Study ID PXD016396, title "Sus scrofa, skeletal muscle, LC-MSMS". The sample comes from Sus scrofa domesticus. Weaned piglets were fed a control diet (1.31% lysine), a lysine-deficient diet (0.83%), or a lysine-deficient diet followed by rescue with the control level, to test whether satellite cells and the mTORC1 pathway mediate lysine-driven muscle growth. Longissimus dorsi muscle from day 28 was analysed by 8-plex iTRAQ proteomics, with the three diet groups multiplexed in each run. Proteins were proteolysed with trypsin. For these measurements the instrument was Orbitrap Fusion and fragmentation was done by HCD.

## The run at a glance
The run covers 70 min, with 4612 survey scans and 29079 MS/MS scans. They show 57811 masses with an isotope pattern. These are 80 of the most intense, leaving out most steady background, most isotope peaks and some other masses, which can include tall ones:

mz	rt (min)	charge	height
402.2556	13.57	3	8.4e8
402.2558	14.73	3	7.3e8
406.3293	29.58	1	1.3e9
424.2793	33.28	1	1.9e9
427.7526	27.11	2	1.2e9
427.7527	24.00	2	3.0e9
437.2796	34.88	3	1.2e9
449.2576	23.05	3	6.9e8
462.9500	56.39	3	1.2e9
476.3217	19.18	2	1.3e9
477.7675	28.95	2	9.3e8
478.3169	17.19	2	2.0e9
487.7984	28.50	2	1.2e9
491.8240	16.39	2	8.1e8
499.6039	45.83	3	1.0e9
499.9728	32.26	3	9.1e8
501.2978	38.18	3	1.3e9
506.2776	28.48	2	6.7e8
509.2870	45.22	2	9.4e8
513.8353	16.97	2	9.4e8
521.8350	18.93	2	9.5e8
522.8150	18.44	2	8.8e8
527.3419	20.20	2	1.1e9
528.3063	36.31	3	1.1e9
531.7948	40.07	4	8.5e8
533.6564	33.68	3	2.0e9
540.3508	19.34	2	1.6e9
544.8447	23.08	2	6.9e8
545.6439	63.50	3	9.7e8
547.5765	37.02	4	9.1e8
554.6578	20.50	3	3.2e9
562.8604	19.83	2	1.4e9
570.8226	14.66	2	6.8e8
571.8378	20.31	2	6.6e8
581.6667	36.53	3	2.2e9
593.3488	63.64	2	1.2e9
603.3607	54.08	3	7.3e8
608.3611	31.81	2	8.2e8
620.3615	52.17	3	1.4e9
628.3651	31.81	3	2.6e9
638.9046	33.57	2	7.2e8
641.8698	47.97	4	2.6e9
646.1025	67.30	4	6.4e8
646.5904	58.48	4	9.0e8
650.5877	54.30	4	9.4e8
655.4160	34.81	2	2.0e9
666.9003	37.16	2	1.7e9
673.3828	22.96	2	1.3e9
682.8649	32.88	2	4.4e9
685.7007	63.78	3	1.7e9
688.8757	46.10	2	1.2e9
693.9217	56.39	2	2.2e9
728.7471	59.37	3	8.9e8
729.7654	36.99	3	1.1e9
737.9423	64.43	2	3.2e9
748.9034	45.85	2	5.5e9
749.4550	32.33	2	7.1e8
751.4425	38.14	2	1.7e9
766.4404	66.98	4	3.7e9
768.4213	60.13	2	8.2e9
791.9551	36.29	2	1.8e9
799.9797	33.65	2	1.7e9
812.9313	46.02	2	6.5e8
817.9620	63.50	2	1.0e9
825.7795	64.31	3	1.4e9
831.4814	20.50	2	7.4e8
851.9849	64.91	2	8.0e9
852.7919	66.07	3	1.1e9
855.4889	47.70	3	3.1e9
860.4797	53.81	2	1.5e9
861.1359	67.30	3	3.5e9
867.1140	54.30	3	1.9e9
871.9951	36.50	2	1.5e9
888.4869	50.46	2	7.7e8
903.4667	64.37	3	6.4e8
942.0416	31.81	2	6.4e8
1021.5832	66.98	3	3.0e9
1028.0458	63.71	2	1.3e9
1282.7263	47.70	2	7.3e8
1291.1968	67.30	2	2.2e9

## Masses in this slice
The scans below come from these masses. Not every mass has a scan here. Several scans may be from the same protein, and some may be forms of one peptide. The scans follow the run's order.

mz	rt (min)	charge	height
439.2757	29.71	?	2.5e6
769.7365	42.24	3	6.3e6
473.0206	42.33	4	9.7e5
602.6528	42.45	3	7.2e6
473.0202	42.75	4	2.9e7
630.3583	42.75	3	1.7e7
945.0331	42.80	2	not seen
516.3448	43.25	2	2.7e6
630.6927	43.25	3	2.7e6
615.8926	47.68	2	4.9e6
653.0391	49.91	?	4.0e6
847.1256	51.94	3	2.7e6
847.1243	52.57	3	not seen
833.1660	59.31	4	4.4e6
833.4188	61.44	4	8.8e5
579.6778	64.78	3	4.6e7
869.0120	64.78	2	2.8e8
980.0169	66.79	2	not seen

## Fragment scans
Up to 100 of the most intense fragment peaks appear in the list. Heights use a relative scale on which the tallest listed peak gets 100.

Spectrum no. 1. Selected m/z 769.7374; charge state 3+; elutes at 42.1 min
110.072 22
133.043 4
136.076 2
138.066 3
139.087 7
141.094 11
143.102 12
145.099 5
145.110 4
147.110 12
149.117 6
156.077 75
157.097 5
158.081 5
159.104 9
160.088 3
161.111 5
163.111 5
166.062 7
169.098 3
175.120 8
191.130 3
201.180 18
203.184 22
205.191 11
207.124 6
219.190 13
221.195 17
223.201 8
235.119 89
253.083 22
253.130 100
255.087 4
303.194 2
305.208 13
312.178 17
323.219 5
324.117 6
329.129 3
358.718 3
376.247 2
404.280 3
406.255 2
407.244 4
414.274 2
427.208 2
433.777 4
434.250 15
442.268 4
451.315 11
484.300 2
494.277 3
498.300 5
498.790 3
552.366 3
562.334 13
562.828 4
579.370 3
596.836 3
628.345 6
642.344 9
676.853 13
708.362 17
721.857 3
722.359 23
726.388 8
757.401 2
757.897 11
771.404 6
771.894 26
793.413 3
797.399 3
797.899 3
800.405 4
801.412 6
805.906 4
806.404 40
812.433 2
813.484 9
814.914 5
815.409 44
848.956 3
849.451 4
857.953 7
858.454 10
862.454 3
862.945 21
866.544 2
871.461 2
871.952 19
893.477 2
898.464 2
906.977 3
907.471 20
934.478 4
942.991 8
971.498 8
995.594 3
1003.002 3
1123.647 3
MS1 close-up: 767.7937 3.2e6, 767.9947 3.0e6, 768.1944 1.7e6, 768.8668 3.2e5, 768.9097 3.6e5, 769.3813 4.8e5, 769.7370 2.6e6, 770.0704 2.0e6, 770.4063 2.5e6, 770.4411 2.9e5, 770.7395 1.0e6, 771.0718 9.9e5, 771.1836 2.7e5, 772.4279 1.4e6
What each peak is:
- 156.077: y1 +H
- 253.130: y2 +P
- 494.277: y5 +AGL
- 434.250: b1 +[+304.2054]-E
- 866.544: b2 +K[+304.2054]
- 433.777: b2^2
- 995.594: b3 +E
- 498.300: b3^2
- 1123.647: b4 +Q
- 562.334: b4^2
- 642.344: b5^2 +C[+57.0215]
- 722.359: b6^2 +C[+57.0215]
- 771.894: b7^2 +V
- 815.409: b8^2 +S
- 871.952: b9^2 +L
- 907.471: b10^2 +A
- 942.991: b11^2 +A
- 971.498: b12^2 +G
- 138.066: y1-H2O
- 235.119: y2-H2O
- 806.404: b8-H2O^2
- 862.945: b9-H2O^2
- 898.464: b10-H2O^2
- 934.478: b11-NH3^2
- 406.255: a1
- 110.072: immonium H
- 133.043: immonium C(cam)
Match: [+304.2054]-EK[+304.2054]EQC[+57.0215]C[+57.0215]VSLAAGLPH (confidence 99%)
Protein: Glycogen debranching enzyme (A0A8D2C351)

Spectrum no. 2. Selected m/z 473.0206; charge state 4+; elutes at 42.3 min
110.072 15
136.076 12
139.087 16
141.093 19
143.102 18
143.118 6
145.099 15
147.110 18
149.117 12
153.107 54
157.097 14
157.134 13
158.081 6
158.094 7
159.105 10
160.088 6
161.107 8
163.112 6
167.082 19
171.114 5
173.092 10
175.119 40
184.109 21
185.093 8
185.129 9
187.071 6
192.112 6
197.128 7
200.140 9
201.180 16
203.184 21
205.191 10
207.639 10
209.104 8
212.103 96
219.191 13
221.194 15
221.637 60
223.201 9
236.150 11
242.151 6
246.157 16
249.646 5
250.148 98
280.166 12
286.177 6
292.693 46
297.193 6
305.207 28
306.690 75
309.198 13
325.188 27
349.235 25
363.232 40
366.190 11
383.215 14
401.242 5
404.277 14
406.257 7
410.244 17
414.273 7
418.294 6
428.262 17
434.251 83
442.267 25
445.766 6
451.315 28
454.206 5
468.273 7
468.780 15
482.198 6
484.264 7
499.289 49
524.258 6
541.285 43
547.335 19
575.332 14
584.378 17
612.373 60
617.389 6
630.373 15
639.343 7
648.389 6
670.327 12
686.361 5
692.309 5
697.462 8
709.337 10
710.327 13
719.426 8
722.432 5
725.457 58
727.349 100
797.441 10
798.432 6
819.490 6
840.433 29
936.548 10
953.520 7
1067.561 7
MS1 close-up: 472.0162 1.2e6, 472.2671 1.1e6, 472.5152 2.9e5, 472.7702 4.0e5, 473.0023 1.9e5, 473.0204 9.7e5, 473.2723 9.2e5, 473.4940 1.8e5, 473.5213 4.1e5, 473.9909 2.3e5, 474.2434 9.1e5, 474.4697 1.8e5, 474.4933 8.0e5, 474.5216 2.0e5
What each peak is:
- 175.119: y1 +R
- 246.157: y2 +A
- 383.215: y3 +H
- 192.112: y3^2
- 484.264: y4 +T
- 541.285: y5 +G
- 670.327: y6 +E
- 727.349: y7 +G
- 840.433: y8 +L
- 953.520: y9 +L
- 1067.561: y10 +N
- 639.343: y12^2 +IP
- 442.267: b1 +[+304.2054]-H
- 221.637: b1^2
- 499.289: b2 +G
- 250.148: b2^2
- 612.373: b3 +L
- 306.690: b3^2
- 725.457: b4 +I
- 363.232: b4^2
- 936.548: b6 +PN
- 468.780: b6^2
- 158.094: y1-NH3
- 366.190: y3-NH3
- 524.258: y5-NH3
- 709.337: y7-H2O
- 710.327: y7-NH3
- 414.273: a1
- 584.378: a3
- 697.462: a4
- 143.118: int GL-CO
- 171.114: int GL
- 184.109: int PN-CO
- 187.071: int GE
- 209.104: int HA
- 212.103: int PN
- 325.188: int IPN
- 110.072: immonium H
Match: [+304.2054]-HGLIPNLLGEGTHAR (confidence 99%)
Protein: Glycogen debranching enzyme (A0A8D2C351)

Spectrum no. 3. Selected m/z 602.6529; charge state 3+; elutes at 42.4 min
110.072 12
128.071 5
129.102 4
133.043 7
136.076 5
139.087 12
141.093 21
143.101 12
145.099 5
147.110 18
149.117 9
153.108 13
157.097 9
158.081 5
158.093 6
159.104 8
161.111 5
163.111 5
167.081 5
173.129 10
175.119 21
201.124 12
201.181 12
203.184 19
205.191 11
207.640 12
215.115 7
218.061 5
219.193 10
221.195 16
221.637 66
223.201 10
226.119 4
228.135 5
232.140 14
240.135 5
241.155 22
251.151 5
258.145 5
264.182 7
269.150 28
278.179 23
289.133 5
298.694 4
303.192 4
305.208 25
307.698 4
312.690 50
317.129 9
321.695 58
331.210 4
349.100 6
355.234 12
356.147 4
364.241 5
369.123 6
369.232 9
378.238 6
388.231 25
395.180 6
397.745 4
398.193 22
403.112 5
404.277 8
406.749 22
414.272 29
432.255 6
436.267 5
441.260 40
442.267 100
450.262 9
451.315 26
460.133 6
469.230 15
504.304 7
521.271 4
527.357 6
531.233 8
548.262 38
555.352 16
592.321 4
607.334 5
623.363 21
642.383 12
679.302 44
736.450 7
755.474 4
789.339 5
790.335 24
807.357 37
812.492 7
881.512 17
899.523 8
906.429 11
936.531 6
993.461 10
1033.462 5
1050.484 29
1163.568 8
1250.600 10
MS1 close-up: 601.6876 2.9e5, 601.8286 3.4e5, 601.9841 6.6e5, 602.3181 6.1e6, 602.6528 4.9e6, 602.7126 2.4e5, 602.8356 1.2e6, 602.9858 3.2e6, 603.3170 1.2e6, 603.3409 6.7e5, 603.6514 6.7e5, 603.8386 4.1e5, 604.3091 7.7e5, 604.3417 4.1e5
What each peak is:
- 175.119: y1 +R
- 232.140: y2 +G
- 331.210: y3 +V
- 388.231: y4 +G
- 548.262: y5 +C[+57.0215]
- 679.302: y6 +M
- 807.357: y7 +Q
- 906.429: y8 +V
- 993.461: y9 +S
- 1050.484: y10 +G
- 1163.568: y11 +L
- 1250.600: y12 +S
- 442.267: b1 +[+304.2054]-H
- 221.637: b1^2
- 555.352: b2 +L
- 278.179: b2^2
- 642.383: b3 +S
- 321.695: b3^2
- 755.474: b4 +L
- 378.238: b4^2
- 812.492: b5 +G
- 406.749: b5^2
- 899.523: b6 +S
- 450.262: b6^2
- 158.093: y1-NH3
- 215.115: y2-NH3
- 531.233: y5-NH3
- 790.335: y7-NH3
- 1033.462: y10-NH3
- 312.690: b3-H2O^2
- 369.232: b4-H2O^2
- 397.745: b5-H2O^2
- 881.512: b6-H2O
- 441.260: b6-H2O^2
- 414.272: a1
- 527.357: a2
- 129.102: int GV-CO
- 157.097: int GV
- 173.129: int LS-CO
- 201.124: int LS
- 218.061: int C[+57.0215]G
- 228.135: int VQ
- 240.135: int SLG-H2O
- 258.145: int SLG
- 317.129: int C[+57.0215]GV
- 349.100: int MC[+57.0215]G
- 110.072: immonium H
- 133.043: immonium C(cam)
Match: [+304.2054]-HLSLGSVQMC[+57.0215]GVGR via the M+1 peak (confidence 99%)
Protein: Glycogen debranching enzyme (A0A8D2C351)

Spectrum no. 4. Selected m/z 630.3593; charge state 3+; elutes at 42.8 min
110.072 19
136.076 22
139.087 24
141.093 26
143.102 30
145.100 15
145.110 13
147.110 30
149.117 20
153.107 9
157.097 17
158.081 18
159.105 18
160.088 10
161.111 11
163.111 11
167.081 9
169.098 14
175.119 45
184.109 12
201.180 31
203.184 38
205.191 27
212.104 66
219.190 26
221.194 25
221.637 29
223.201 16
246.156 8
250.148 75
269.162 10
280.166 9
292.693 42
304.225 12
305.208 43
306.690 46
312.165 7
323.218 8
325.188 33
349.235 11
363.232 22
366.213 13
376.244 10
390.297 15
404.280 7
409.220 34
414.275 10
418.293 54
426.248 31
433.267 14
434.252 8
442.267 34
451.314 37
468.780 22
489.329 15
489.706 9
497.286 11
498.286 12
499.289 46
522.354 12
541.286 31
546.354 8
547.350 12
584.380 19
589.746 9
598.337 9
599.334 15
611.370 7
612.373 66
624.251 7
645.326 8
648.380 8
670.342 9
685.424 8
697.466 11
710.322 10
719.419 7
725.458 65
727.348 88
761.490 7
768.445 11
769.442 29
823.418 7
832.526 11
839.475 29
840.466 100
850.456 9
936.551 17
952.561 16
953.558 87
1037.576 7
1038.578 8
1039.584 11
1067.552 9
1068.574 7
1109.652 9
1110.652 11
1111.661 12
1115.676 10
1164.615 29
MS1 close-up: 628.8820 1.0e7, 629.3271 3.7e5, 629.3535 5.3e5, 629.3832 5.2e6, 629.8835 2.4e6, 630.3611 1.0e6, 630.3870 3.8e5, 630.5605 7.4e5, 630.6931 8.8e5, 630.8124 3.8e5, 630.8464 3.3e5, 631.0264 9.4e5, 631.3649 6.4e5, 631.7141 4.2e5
Same neutral mass as scan 2, at another charge and at about the same time. Recurring here: that scan's b4^2, b6, b6^2, y1, y2, y5, y7 and y10.
What each peak is:
- 175.119: y1 +R
- 246.156: y2 +A
- 541.286: y5 +GTH
- 727.348: y7 +GE
- 1067.552: y10 +NLL
- 1164.615: y11 +P
- 442.267: b1 +[+304.2054]-H
- 221.637: b1^2
- 499.289: b2 +G
- 250.148: b2^2
- 612.373: b3 +L
- 306.690: b3^2
- 725.458: b4 +I
- 363.232: b4^2
- 936.551: b6 +PN
- 468.780: b6^2
- 710.322: y7-NH3
- 823.418: y8-NH3
- 414.275: a1
- 584.380: a3
- 697.466: a4
- 325.188: int IPN
- 110.072: immonium H
Match: [+304.2054]-HGLIPNLLGEGTHAR (confidence 99%)
Protein: Glycogen debranching enzyme (A0A8D2C351)

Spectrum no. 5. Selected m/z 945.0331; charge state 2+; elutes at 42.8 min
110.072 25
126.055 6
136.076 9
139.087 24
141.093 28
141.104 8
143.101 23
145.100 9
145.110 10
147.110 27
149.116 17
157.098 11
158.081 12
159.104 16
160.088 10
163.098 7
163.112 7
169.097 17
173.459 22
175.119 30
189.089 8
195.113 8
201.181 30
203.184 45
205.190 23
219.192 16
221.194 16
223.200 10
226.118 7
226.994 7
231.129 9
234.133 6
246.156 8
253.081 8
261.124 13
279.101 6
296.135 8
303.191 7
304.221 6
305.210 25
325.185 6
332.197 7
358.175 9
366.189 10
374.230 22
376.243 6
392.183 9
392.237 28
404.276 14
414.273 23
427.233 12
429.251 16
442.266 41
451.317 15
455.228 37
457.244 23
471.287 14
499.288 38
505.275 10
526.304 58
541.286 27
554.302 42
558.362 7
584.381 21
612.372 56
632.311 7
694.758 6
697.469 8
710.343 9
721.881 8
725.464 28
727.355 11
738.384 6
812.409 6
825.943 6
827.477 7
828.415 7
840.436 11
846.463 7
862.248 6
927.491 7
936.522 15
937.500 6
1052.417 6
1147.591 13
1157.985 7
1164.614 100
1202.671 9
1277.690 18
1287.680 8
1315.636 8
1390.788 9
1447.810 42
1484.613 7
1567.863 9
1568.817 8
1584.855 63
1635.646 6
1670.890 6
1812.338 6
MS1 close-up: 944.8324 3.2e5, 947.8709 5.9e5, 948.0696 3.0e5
Same neutral mass as scan 2, in a different charge state and at about the same time. Recurring here: that scan's b2, b3, b4, y1, y2, y5, y7 and y8.
What each peak is:
- 175.119: y1 +R
- 246.156: y2 +A
- 541.286: y5 +GTH
- 727.355: y7 +GE
- 840.436: y8 +L
- 1164.614: y11 +PNL
- 1277.690: y12 +I
- 1390.788: y13 +L
- 1447.810: y14 +G
- 442.266: b1 +[+304.2054]-H
- 499.288: b2 +G
- 612.372: b3 +L
- 725.464: b4 +I
- 366.189: y3-NH3
- 1147.591: y11-NH3
- 414.273: a1
- 584.381: a3
- 697.469: a4
- 936.522: prec-NH3^2
- 296.135: int GTH
- 110.072: immonium H
Match: [+304.2054]-HGLIPNLLGEGTHAR (confidence 99%)
Protein: Glycogen debranching enzyme (A0A8D2C351)

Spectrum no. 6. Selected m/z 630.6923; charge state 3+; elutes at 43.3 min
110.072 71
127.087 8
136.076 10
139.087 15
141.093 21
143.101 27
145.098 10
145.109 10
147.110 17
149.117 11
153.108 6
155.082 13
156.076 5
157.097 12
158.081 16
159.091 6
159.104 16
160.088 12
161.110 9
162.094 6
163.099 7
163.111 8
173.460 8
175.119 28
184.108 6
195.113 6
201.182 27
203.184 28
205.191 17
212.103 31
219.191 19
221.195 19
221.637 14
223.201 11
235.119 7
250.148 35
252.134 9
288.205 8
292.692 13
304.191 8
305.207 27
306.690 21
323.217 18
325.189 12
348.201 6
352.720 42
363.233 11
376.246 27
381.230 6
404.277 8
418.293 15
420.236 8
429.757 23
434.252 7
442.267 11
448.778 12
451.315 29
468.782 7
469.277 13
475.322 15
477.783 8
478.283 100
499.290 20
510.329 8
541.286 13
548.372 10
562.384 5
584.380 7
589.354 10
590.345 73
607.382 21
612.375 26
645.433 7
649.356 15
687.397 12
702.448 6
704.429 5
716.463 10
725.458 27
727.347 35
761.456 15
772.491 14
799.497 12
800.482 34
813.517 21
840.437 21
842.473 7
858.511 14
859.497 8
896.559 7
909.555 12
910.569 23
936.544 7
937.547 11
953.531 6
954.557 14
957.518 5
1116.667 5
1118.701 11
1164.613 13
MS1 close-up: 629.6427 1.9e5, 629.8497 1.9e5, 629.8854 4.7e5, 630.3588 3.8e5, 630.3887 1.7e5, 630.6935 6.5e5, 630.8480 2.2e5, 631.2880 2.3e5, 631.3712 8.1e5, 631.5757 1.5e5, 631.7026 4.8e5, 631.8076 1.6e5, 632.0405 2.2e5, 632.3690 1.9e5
What each peak is:
- 175.119: y1 +R
- 541.286: y5
- 727.347: y7 +GE
- 840.437: y8 +L
- 953.531: y9 +L
- 1164.613: y11 +PN
- 442.267: b1 +[+304.2054]-H
- 221.637: b1^2
- 499.290: b2 +G
- 250.148: b2^2
- 612.375: b3 +L
- 306.690: b3^2
- 725.458: b4 +I
- 363.233: b4^2
- 936.544: b6 +PN
- 468.782: b6^2
- 584.380: a3
- 325.189: int IPN
- 110.072: immonium H
- 937.547: b6 isotope
Match: [+304.2054]-HGLIPNLLGEGTHAR via the M+1 peak (confidence 99%)
Protein: Glycogen debranching enzyme (A0A8D2C351)

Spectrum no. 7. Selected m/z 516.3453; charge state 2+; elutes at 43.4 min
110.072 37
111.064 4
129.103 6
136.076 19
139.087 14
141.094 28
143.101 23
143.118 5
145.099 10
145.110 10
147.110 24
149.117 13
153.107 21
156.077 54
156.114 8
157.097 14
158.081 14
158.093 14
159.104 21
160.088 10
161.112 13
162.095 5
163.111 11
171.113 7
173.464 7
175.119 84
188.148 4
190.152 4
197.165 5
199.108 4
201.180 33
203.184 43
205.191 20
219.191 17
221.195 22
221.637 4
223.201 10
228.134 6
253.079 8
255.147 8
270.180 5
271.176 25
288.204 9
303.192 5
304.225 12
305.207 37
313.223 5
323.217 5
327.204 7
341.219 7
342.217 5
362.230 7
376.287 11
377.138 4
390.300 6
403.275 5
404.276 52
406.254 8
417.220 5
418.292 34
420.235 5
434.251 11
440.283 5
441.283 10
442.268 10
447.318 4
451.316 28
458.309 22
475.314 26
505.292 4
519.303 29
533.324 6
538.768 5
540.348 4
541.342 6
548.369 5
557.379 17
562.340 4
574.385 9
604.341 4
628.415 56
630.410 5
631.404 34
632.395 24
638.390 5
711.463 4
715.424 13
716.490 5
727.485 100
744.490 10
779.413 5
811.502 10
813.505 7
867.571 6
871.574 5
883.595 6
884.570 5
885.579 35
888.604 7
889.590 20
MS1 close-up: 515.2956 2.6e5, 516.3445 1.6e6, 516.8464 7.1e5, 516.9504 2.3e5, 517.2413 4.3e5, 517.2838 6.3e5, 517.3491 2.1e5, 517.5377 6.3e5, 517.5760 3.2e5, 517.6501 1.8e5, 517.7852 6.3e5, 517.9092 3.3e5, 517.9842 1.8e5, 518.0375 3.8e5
What each peak is:
- 175.119: y1 +R
- 288.204: y2 +L
- 458.309: y4 +GI
- 557.379: y5 +V
- 628.415: y6 +A
- 404.276: b1 +[+304.2054]-V
- 475.314: b2 +A
- 574.385: b3 +V
- 631.404: b4 +G
- 744.490: b5 +I
- 158.093: y1-NH3
- 271.176: y2-NH3
- 441.283: y4-NH3
- 540.348: y5-NH3
- 376.287: a1
- 447.318: a2
- 228.134: int AVG
- 270.180: int VGI
- 341.219: int AVGI
Match: [+304.2054]-VAVGILR (confidence 98%)
Protein: Glycogen debranching enzyme (A0A8D2C351)

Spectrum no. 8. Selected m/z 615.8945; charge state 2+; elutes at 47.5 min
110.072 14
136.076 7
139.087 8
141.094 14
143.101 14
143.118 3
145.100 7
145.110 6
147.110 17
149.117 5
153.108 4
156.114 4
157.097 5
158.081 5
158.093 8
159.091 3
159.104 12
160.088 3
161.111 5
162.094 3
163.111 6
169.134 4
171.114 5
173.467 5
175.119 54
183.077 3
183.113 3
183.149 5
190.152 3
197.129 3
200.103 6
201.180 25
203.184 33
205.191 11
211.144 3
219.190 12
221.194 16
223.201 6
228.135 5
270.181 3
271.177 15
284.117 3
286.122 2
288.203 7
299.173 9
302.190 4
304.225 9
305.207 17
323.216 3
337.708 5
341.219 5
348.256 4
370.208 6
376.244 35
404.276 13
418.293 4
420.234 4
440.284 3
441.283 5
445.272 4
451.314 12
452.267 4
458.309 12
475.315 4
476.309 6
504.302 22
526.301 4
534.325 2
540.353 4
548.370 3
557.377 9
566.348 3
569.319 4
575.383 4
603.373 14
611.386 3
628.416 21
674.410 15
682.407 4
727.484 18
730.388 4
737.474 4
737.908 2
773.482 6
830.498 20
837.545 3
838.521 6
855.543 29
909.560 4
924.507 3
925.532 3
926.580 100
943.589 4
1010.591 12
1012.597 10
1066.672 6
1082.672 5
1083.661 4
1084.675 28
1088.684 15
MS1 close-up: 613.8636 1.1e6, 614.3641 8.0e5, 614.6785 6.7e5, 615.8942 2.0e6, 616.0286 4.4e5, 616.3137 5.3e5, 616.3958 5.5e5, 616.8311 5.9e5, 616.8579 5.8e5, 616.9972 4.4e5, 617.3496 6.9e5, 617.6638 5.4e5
Compared with scan 7, this peptide measures about 199.10 Da heavier. Recurring here: scan 7's y1, y2, y4, y5 and y6. Shifted by that mass: scan 7's b1 to 603.373 (b3 here), b2 to 674.410 (b4 here), b3 to 773.482 (b5 here), b4 to 830.498 (b6 here), b5 to 943.589 (b7 here).
What each peak is:
- 175.119: y1 +R
- 288.203: y2 +L
- 458.309: y4 +GI
- 557.377: y5 +V
- 628.416: y6 +A
- 727.484: y7 +V
- 855.543: y8 +Q
- 376.244: b1 +[+304.2054]-A
- 504.302: b2 +Q
- 603.373: b3 +V
- 674.410: b4 +A
- 773.482: b5 +V
- 830.498: b6 +G
- 943.589: b7 +I
- 158.093: y1-NH3
- 271.177: y2-NH3
- 441.283: y4-NH3
- 540.353: y5-NH3
- 611.386: y6-NH3
- 838.521: y8-NH3
- 348.256: a1
- 476.309: a2
- 575.383: a3
- 143.118: int VA-CO
- 157.097: int VG
- 171.114: int VA
- 228.135: int QV
- 270.181: int VAV
- 299.173: int QVA
- 341.219: int AVGI
Match: [+304.2054]-AQVAVGILR (confidence 99%)
Protein: Glycogen debranching enzyme (A0A8D2C351)

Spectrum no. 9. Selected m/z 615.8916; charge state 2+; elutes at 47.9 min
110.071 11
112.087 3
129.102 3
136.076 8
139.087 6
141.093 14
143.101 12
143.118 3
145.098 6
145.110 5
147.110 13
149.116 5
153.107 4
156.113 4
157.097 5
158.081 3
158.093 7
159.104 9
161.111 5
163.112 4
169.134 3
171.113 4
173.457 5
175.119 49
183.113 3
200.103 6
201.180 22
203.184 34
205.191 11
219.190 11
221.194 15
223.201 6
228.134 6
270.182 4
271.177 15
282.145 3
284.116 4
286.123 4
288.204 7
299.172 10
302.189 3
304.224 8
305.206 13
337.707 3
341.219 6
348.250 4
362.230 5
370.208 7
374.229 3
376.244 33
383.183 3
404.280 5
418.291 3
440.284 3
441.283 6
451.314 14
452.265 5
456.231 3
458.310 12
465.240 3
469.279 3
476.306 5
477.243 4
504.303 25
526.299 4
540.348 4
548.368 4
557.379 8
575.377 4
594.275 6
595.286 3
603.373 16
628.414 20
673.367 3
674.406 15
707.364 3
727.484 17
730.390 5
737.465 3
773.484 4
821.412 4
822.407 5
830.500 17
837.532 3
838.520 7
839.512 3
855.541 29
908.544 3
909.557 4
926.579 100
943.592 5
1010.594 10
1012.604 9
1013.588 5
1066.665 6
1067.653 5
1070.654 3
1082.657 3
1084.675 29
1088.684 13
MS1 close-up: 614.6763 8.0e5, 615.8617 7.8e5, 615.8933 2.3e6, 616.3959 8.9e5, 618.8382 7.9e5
Same precursor as scan 8 and at about the same time. The peaks in common include scan 8's b7, y1, y2, y4, y5, y6, y7 and y8.
What each peak is:
- 175.119: y1 +R
- 288.204: y2 +L
- 458.310: y4 +GI
- 557.379: y5 +V
- 628.414: y6 +A
- 727.484: y7 +V
- 855.541: y8 +Q
- 376.244: b1 +[+304.2054]-A
- 504.303: b2 +Q
- 603.373: b3 +V
- 674.406: b4 +A
- 773.484: b5 +V
- 830.500: b6 +G
- 943.592: b7 +I
- 158.093: y1-NH3
- 271.177: y2-NH3
- 441.283: y4-NH3
- 540.348: y5-NH3
- 838.520: y8-NH3
- 926.579: b7-NH3
- 348.250: a1
- 476.306: a2
- 575.377: a3
- 129.102: int VG-CO
- 143.118: int VA-CO
- 157.097: int VG
- 171.113: int VA
- 228.134: int QV
- 270.182: int VAV
- 299.172: int QVA
- 341.219: int AVGI
- 112.087: immonium R-NH3
Match: [+304.2054]-AQVAVGILR (confidence 99%)
Protein: Glycogen debranching enzyme (A0A8D2C351)

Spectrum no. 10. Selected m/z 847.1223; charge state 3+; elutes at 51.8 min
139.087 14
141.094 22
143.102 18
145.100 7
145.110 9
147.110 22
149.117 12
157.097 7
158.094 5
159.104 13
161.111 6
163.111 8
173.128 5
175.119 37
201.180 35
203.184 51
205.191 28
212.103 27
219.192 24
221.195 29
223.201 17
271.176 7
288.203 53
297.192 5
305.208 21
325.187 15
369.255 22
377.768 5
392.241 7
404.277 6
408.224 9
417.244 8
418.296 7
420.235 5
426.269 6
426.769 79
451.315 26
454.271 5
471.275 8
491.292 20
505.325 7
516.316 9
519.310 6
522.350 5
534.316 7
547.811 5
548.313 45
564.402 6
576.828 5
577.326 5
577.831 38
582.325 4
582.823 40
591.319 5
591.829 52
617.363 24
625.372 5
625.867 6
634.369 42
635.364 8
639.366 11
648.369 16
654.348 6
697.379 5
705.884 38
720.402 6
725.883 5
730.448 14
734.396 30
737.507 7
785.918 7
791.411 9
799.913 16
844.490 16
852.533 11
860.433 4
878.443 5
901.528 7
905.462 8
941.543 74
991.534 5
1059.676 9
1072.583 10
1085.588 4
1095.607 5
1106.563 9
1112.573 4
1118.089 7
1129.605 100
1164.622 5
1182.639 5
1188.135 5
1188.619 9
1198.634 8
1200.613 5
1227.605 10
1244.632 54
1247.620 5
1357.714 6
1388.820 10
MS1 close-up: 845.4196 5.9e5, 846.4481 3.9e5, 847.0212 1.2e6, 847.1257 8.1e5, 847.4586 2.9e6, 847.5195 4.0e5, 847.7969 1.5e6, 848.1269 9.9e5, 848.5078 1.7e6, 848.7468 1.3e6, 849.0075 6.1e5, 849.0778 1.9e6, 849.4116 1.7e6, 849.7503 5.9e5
What each peak is:
- 175.119: y1 +R
- 288.203: y2 +I
- 417.244: y3 +E
- 516.316: y4 +V
- 617.363: y5 +T
- 730.448: y6 +I
- 844.490: y7 +N
- 941.543: y8 +P
- 471.275: y8^2
- 1072.583: y9 +M
- 1129.605: y10 +G
- 1244.632: y11 +N[+0.9840]
- 1357.714: y12 +I
- 737.507: b1 +[+304.2054]-K[+304.2054]
- 369.255: b1^2
- 852.533: b2 +D
- 426.769: b2^2
- 491.292: b3^2 +E
- 1095.607: b4 +N
- 548.313: b4^2
- 1182.639: b5 +S
- 591.829: b5^2
- 648.369: b6^2 +I
- 705.884: b7^2 +N[+0.9840]
- 734.396: b8^2 +G
- 799.913: b9^2 +M
- 905.462: b11^2 +PN
- 158.094: y1-NH3
- 271.176: y2-NH3
- 1112.573: y10-NH3
- 1227.605: y11-NH3
- 582.823: b5-H2O^2
- 639.366: b6-H2O^2
- 697.379: b7-NH3^2
- 725.883: b8-NH3^2
- 791.411: b9-NH3^2
- 1118.089: b15-NH3^2
- 212.103: int PN
- 325.187: int PNI
- 654.348: int PNITVE
Match: [+304.2054]-K[+304.2054]DENSIN[+0.9840]GMPNITVEIR (confidence 99%)
Protein: Glycogen debranching enzyme (A0A8D2C351)

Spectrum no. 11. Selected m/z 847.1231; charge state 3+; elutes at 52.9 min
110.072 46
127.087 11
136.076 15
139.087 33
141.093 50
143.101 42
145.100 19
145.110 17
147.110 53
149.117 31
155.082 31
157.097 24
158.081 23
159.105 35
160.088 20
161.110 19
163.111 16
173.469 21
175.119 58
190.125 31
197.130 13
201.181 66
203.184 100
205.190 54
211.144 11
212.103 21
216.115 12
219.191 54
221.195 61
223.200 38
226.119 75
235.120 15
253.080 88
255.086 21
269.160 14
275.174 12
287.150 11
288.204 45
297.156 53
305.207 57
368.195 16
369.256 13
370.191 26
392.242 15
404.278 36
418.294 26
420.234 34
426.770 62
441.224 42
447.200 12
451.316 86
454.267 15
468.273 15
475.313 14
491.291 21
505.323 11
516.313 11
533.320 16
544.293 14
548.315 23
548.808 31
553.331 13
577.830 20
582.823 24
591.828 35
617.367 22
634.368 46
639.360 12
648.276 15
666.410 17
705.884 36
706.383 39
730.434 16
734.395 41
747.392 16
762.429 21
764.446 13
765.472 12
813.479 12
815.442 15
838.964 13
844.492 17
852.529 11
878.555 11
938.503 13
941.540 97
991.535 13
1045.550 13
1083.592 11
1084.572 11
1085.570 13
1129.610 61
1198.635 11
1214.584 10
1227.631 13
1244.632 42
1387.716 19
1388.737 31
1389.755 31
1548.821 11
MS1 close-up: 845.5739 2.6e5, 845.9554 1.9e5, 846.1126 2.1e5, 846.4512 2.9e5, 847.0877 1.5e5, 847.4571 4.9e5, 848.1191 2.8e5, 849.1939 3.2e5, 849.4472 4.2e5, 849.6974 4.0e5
Same precursor as scan 10. Shared peaks include that scan's y2, y4, y5, y6, y7, y8, y10 and y11.
What each peak is:
- 175.119: y1 +R
- 288.204: y2 +I
- 516.313: y4 +VE
- 617.367: y5 +T
- 730.434: y6 +I
- 844.492: y7 +N
- 941.540: y8 +P
- 1129.610: y10 +GM
- 1244.632: y11 +N[+0.9840]
- 369.256: b1^2 +[+304.2054]-K[+304.2054]
- 852.529: b2 +D
- 426.770: b2^2
- 491.291: b3^2 +E
- 548.315: b4^2 +N
- 591.828: b5^2 +S
- 705.884: b7^2 +IN[+0.9840]
- 734.395: b8^2 +G
- 582.823: b5-H2O^2
- 639.360: b6-H2O^2
- 706.383: b7^2 isotope
Match: [+304.2054]-K[+304.2054]DENSIN[+0.9840]GMPNITVEIR (confidence 99%)
Protein: Glycogen debranching enzyme (A0A8D2C351)

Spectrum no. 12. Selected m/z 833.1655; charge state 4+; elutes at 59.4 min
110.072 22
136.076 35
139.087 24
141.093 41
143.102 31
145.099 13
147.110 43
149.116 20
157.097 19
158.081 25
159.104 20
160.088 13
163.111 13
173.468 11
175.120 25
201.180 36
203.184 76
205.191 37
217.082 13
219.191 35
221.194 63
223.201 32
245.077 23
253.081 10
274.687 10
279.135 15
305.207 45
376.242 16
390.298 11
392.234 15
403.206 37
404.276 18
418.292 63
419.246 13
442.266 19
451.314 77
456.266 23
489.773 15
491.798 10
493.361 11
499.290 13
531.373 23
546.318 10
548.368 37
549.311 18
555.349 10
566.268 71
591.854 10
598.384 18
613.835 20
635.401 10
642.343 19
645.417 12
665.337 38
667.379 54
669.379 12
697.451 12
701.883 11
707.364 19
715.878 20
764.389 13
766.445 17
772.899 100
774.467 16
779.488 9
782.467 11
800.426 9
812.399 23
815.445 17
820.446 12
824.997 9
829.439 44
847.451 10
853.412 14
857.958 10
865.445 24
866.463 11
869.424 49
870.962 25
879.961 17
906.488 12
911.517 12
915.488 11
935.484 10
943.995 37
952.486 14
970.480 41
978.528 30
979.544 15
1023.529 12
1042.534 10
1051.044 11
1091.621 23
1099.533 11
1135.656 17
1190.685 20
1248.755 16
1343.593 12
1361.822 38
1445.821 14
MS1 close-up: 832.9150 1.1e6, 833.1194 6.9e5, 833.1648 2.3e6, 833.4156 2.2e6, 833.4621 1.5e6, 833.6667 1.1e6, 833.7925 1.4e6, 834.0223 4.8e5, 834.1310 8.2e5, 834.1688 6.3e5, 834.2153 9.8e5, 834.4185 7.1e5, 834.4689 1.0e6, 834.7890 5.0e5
What each peak is:
- 175.120: y1 +R
- 403.206: y4 +GGN
- 566.268: y5 +Y
- 665.337: y6 +V
- 812.399: y7 +F
- 869.424: y8 +G
- 970.480: y9 +T
- 1099.533: y10 +E
- 1343.593: y12 +DE
- 491.798: b3^2 +[+304.2054]-NMK[+304.2054]
- 549.311: b4^2 +D
- 613.835: b5^2 +E
- 642.343: b6^2 +G
- 715.878: b7^2 +F
- 772.899: b8^2 +N
- 829.439: b9^2 +I
- 879.961: b10^2 +T
- 915.488: b11^2 +A
- 943.995: b12^2 +G
- 1051.044: b14^2 +VD
- 707.364: b7-NH3^2
- 764.389: b8-NH3^2
- 820.446: b9-H2O^2
- 870.962: b10-H2O^2
- 906.488: b11-H2O^2
- 935.484: b12-NH3^2
- 1042.534: b14-NH3^2
- 136.076: immonium Y
Match: [+304.2054]-NMK[+304.2054]DEGFNITAGVDEETGFVYGGNR via the M+1 peak (confidence 99%)
Protein: Glycogen debranching enzyme (A0A8D2C351)

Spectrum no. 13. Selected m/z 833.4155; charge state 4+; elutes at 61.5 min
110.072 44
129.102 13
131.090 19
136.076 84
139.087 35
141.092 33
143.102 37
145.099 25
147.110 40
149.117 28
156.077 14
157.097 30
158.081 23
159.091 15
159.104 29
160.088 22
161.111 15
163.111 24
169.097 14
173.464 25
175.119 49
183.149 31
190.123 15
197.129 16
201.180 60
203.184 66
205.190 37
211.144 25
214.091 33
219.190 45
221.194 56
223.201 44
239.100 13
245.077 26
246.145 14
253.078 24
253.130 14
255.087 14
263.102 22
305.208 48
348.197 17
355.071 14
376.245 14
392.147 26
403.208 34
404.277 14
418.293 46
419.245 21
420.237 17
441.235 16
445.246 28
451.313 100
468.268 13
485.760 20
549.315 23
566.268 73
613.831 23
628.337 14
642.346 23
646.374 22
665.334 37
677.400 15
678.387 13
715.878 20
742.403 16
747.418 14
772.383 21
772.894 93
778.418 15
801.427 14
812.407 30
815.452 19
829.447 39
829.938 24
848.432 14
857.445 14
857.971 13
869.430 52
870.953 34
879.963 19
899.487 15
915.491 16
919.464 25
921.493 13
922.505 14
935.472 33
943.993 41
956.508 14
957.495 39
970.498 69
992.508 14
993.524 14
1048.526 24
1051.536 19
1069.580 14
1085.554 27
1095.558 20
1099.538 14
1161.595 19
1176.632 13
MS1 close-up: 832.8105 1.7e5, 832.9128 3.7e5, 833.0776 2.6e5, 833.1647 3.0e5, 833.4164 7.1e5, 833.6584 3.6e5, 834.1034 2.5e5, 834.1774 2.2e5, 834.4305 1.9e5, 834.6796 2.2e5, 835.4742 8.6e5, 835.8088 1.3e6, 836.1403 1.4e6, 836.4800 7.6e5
What each peak is:
- 175.119: y1 +R
- 403.208: y4 +GGN
- 566.268: y5 +Y
- 665.334: y6 +V
- 812.407: y7 +F
- 869.430: y8 +G
- 1099.538: y10 +ET
- 549.315: b4^2
- 613.831: b5^2 +E
- 642.346: b6^2 +G
- 715.878: b7^2 +F
- 772.894: b8^2 +N
- 829.447: b9^2 +I
- 879.963: b10^2 +T
- 915.491: b11^2 +A
- 943.993: b12^2 +G
- 993.524: b13^2 +V
- 870.953: b10-H2O^2
- 935.472: b12-NH3^2
- 136.076: immonium Y
Match: [+304.2054]-NMK[+304.2054]DEGFNITAGVDEETGFVYGGNR via the M+2 peak (confidence 99%)
Protein: Glycogen debranching enzyme (A0A8D2C351)

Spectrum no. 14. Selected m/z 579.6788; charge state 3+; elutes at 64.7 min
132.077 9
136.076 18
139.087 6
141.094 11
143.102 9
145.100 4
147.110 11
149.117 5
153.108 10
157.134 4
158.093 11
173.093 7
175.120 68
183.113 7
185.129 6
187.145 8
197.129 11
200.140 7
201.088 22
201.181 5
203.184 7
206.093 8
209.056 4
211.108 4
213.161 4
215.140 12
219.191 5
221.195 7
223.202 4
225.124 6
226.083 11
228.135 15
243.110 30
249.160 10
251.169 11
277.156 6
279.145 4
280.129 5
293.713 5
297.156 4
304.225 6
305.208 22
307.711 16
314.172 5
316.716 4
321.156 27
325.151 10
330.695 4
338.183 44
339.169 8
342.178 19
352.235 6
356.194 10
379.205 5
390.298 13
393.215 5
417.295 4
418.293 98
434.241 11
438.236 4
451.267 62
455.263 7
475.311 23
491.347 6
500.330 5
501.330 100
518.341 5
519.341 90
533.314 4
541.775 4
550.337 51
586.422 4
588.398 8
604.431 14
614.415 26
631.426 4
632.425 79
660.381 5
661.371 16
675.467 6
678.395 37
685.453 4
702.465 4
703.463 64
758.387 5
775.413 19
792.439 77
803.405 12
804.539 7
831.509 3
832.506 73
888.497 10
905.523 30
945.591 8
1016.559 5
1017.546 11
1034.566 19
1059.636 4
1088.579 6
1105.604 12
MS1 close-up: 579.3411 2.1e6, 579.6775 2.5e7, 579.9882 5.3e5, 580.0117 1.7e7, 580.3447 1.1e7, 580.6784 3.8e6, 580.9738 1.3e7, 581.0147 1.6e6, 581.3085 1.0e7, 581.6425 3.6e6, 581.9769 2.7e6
What each peak is:
- 175.120: y1 +R
- 338.183: y2 +Y
- 451.267: y3 +L
- 550.337: y4 +V
- 678.395: y5 +Q
- 792.439: y6 +N
- 905.523: y7 +L
- 1034.566: y8 +E
- 1105.604: y9 +A
- 519.341: b2 +[+304.2054]-LT
- 632.425: b3 +L
- 703.463: b4 +A
- 832.506: b5 +E
- 945.591: b6 +L
- 1059.636: b7 +N
- 158.093: y1-NH3
- 321.156: y2-NH3
- 434.241: y3-NH3
- 533.314: y4-NH3
- 661.371: y5-NH3
- 775.413: y6-NH3
- 888.497: y7-NH3
- 1016.559: y8-H2O
- 1017.546: y8-NH3
- 1088.579: y9-NH3
- 501.330: b2-H2O
- 614.415: b3-H2O
- 685.453: b4-H2O
- 491.347: a2
- 604.431: a3
- 157.134: int LA-CO
- 173.093: int AE-CO
- 185.129: int LA
- 187.145: int TL-CO
- 197.129: int TL-H2O
- 200.140: int LN-CO
- 201.088: int AE
- 213.161: int VL
- 215.140: int TL
- 228.135: int LN
- 243.110: int NQ
- 249.160: int LY-CO
- 277.156: int LY
- 314.172: int LAE
- 342.178: int NQV
- 356.194: int LNQ
- 455.263: int LNQV
- 136.076: immonium Y
Match: [+304.2054]-LTLAELNQVLYR (confidence 99%)
Protein: Glycogen debranching enzyme (A0A8D2C351)

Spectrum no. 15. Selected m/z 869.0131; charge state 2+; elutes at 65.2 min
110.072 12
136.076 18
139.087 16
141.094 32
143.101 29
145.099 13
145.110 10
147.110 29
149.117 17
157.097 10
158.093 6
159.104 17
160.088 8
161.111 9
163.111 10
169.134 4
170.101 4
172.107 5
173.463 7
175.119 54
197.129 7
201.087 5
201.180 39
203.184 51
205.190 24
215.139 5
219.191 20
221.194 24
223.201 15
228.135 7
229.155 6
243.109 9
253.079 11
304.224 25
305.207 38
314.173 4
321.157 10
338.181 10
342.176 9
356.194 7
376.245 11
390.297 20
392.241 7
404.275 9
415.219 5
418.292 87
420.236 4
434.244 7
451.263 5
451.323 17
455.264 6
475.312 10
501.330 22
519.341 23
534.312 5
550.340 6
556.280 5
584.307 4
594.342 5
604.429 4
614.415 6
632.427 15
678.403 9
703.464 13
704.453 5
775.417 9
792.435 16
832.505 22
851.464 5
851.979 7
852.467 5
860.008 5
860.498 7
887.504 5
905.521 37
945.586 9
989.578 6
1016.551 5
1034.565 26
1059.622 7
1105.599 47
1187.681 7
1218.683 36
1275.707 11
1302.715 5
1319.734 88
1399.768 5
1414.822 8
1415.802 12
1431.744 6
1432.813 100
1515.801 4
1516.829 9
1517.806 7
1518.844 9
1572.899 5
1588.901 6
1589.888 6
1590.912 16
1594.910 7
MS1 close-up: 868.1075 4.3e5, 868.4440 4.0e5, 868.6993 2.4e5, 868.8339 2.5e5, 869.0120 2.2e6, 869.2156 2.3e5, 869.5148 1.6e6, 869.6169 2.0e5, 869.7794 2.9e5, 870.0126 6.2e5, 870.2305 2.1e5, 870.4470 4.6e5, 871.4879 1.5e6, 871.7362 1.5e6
The same neutral mass as scan 14, in a different charge state and at about the same time. The peaks in common include scan 14's y2, y3, y4, y5, y6, y7, y8 and y9.
What each peak is:
- 175.119: y1 +R
- 338.181: y2 +Y
- 451.263: y3 +L
- 550.340: y4 +V
- 678.403: y5 +Q
- 792.435: y6 +N
- 905.521: y7 +L
- 1034.565: y8 +E
- 1105.599: y9 +A
- 1218.683: y10 +L
- 1319.734: y11 +T
- 418.292: b1 +[+304.2054]-L
- 519.341: b2 +T
- 632.427: b3 +L
- 703.464: b4 +A
- 832.505: b5 +E
- 945.586: b6 +L
- 1059.622: b7 +N
- 1187.681: b8 +Q
- 158.093: y1-NH3
- 321.157: y2-NH3
- 434.244: y3-NH3
- 775.417: y6-NH3
- 1016.551: y8-H2O
- 1302.715: y11-NH3
- 501.330: b2-H2O
- 614.415: b3-H2O
- 390.297: a1
- 604.429: a3
- 860.008: prec-H2O^2
- 860.498: prec-NH3^2
- 197.129: int TL-H2O
- 201.087: int AE
- 215.139: int TL
- 228.135: int LN
- 243.109: int NQ
- 314.173: int LAE
- 342.176: int NQV
- 356.194: int LNQ
- 415.219: int TLAE
- 455.264: int LNQV
- 136.076: immonium Y
Match: [+304.2054]-LTLAELNQVLYR (confidence 99%)
Protein: Glycogen debranching enzyme (A0A8D2C351)

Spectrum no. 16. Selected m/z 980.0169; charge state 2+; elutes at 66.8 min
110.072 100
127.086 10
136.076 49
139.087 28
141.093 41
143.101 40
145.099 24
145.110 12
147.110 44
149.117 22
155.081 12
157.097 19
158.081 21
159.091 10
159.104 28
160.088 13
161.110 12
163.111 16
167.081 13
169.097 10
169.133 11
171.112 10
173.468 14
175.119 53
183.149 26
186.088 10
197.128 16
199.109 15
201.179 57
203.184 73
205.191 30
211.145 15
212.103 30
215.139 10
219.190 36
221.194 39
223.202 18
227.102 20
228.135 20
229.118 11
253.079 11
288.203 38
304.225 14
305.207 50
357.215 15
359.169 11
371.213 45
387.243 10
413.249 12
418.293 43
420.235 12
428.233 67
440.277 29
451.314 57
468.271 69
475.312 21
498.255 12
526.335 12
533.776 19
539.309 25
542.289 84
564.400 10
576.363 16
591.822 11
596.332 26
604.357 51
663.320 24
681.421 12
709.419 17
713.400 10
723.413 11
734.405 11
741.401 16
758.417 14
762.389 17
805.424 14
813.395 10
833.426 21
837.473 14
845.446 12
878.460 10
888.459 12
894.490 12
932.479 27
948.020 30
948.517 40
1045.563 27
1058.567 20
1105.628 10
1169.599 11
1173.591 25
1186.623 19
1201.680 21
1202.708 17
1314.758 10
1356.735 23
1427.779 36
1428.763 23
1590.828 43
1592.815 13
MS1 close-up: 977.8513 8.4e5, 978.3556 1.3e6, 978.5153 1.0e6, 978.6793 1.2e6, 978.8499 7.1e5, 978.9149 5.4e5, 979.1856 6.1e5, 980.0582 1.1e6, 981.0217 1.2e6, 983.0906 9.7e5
What each peak is:
- 175.119: y1 +R
- 288.203: y2 +I
- 805.424: y7
- 468.271: b1 +[+304.2054]-Y
- 539.309: b2 +A
- 596.332: b3 +G
- 709.419: b4 +L
- 837.473: b5 +Q
- 894.490: b6 +G
- 888.459: y8-CH4SO
- 1058.567: y10-CH4SO
- 1186.623: y11-CH4SO
- 440.277: a1
- 681.421: a4
- 948.020: prec-CH4SO^2
- 136.076: immonium Y
- 948.517: prec-CH4SO^2 isotope
Match: [+304.2054]-YAGLQGLM[+15.9949]SVMAEIR (confidence 80%); alternatively [+304.2054]-YAGLQGLMSVM[+15.9949]AEIR (confidence 10%)
The peaks do not settle the modification site.
Protein: Glycogen debranching enzyme (A0A8D2C351)

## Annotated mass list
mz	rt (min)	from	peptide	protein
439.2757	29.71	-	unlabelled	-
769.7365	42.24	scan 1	[+304.2054]-EK[+304.2054]EQC[+57.0215]C[+57.0215]VSLAAGLPH	Glycogen debranching enzyme (A0A8D2C351)
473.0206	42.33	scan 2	[+304.2054]-HGLIPNLLGEGTHAR	Glycogen debranching enzyme (A0A8D2C351)
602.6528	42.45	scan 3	[+304.2054]-HLSLGSVQMC[+57.0215]GVGR via the M+1 peak	Glycogen debranching enzyme (A0A8D2C351)
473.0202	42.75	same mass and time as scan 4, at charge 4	[+304.2054]-HGLIPNLLGEGTHAR	Glycogen debranching enzyme (A0A8D2C351)
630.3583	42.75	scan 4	[+304.2054]-HGLIPNLLGEGTHAR	Glycogen debranching enzyme (A0A8D2C351)
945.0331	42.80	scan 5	[+304.2054]-HGLIPNLLGEGTHAR	Glycogen debranching enzyme (A0A8D2C351)
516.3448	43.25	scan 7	[+304.2054]-VAVGILR	Glycogen debranching enzyme (A0A8D2C351)
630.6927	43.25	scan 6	[+304.2054]-HGLIPNLLGEGTHAR via the M+1 peak	Glycogen debranching enzyme (A0A8D2C351)
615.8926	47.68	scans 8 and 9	[+304.2054]-AQVAVGILR	Glycogen debranching enzyme (A0A8D2C351)
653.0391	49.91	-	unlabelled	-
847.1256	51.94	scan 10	[+304.2054]-K[+304.2054]DENSIN[+0.9840]GMPNITVEIR	Glycogen debranching enzyme (A0A8D2C351)
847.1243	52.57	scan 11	[+304.2054]-K[+304.2054]DENSIN[+0.9840]GMPNITVEIR	Glycogen debranching enzyme (A0A8D2C351)
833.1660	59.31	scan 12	[+304.2054]-NMK[+304.2054]DEGFNITAGVDEETGFVYGGNR via the M+1 peak	Glycogen debranching enzyme (A0A8D2C351)
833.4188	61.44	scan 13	[+304.2054]-NMK[+304.2054]DEGFNITAGVDEETGFVYGGNR via the M+2 peak	Glycogen debranching enzyme (A0A8D2C351)
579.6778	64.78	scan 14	[+304.2054]-LTLAELNQVLYR	Glycogen debranching enzyme (A0A8D2C351)
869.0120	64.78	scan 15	[+304.2054]-LTLAELNQVLYR	Glycogen debranching enzyme (A0A8D2C351)
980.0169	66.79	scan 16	[+304.2054]-YAGLQGLM[+15.9949]SVMAEIR (site uncertain)	Glycogen debranching enzyme (A0A8D2C351)

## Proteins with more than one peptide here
- Scans 1, 2, 3, 4, 5, 6, 7, 8, 9, 10, 11, 12, 13, 14, 15 and 16: 9 peptides of Glycogen debranching enzyme (A0A8D2C351). These scans cover residues 800-816, 865-873, 908-919, 942-956, 1048-1061, 1085-1099, 1142-1156 and 1238-1262 of its 1541 residues.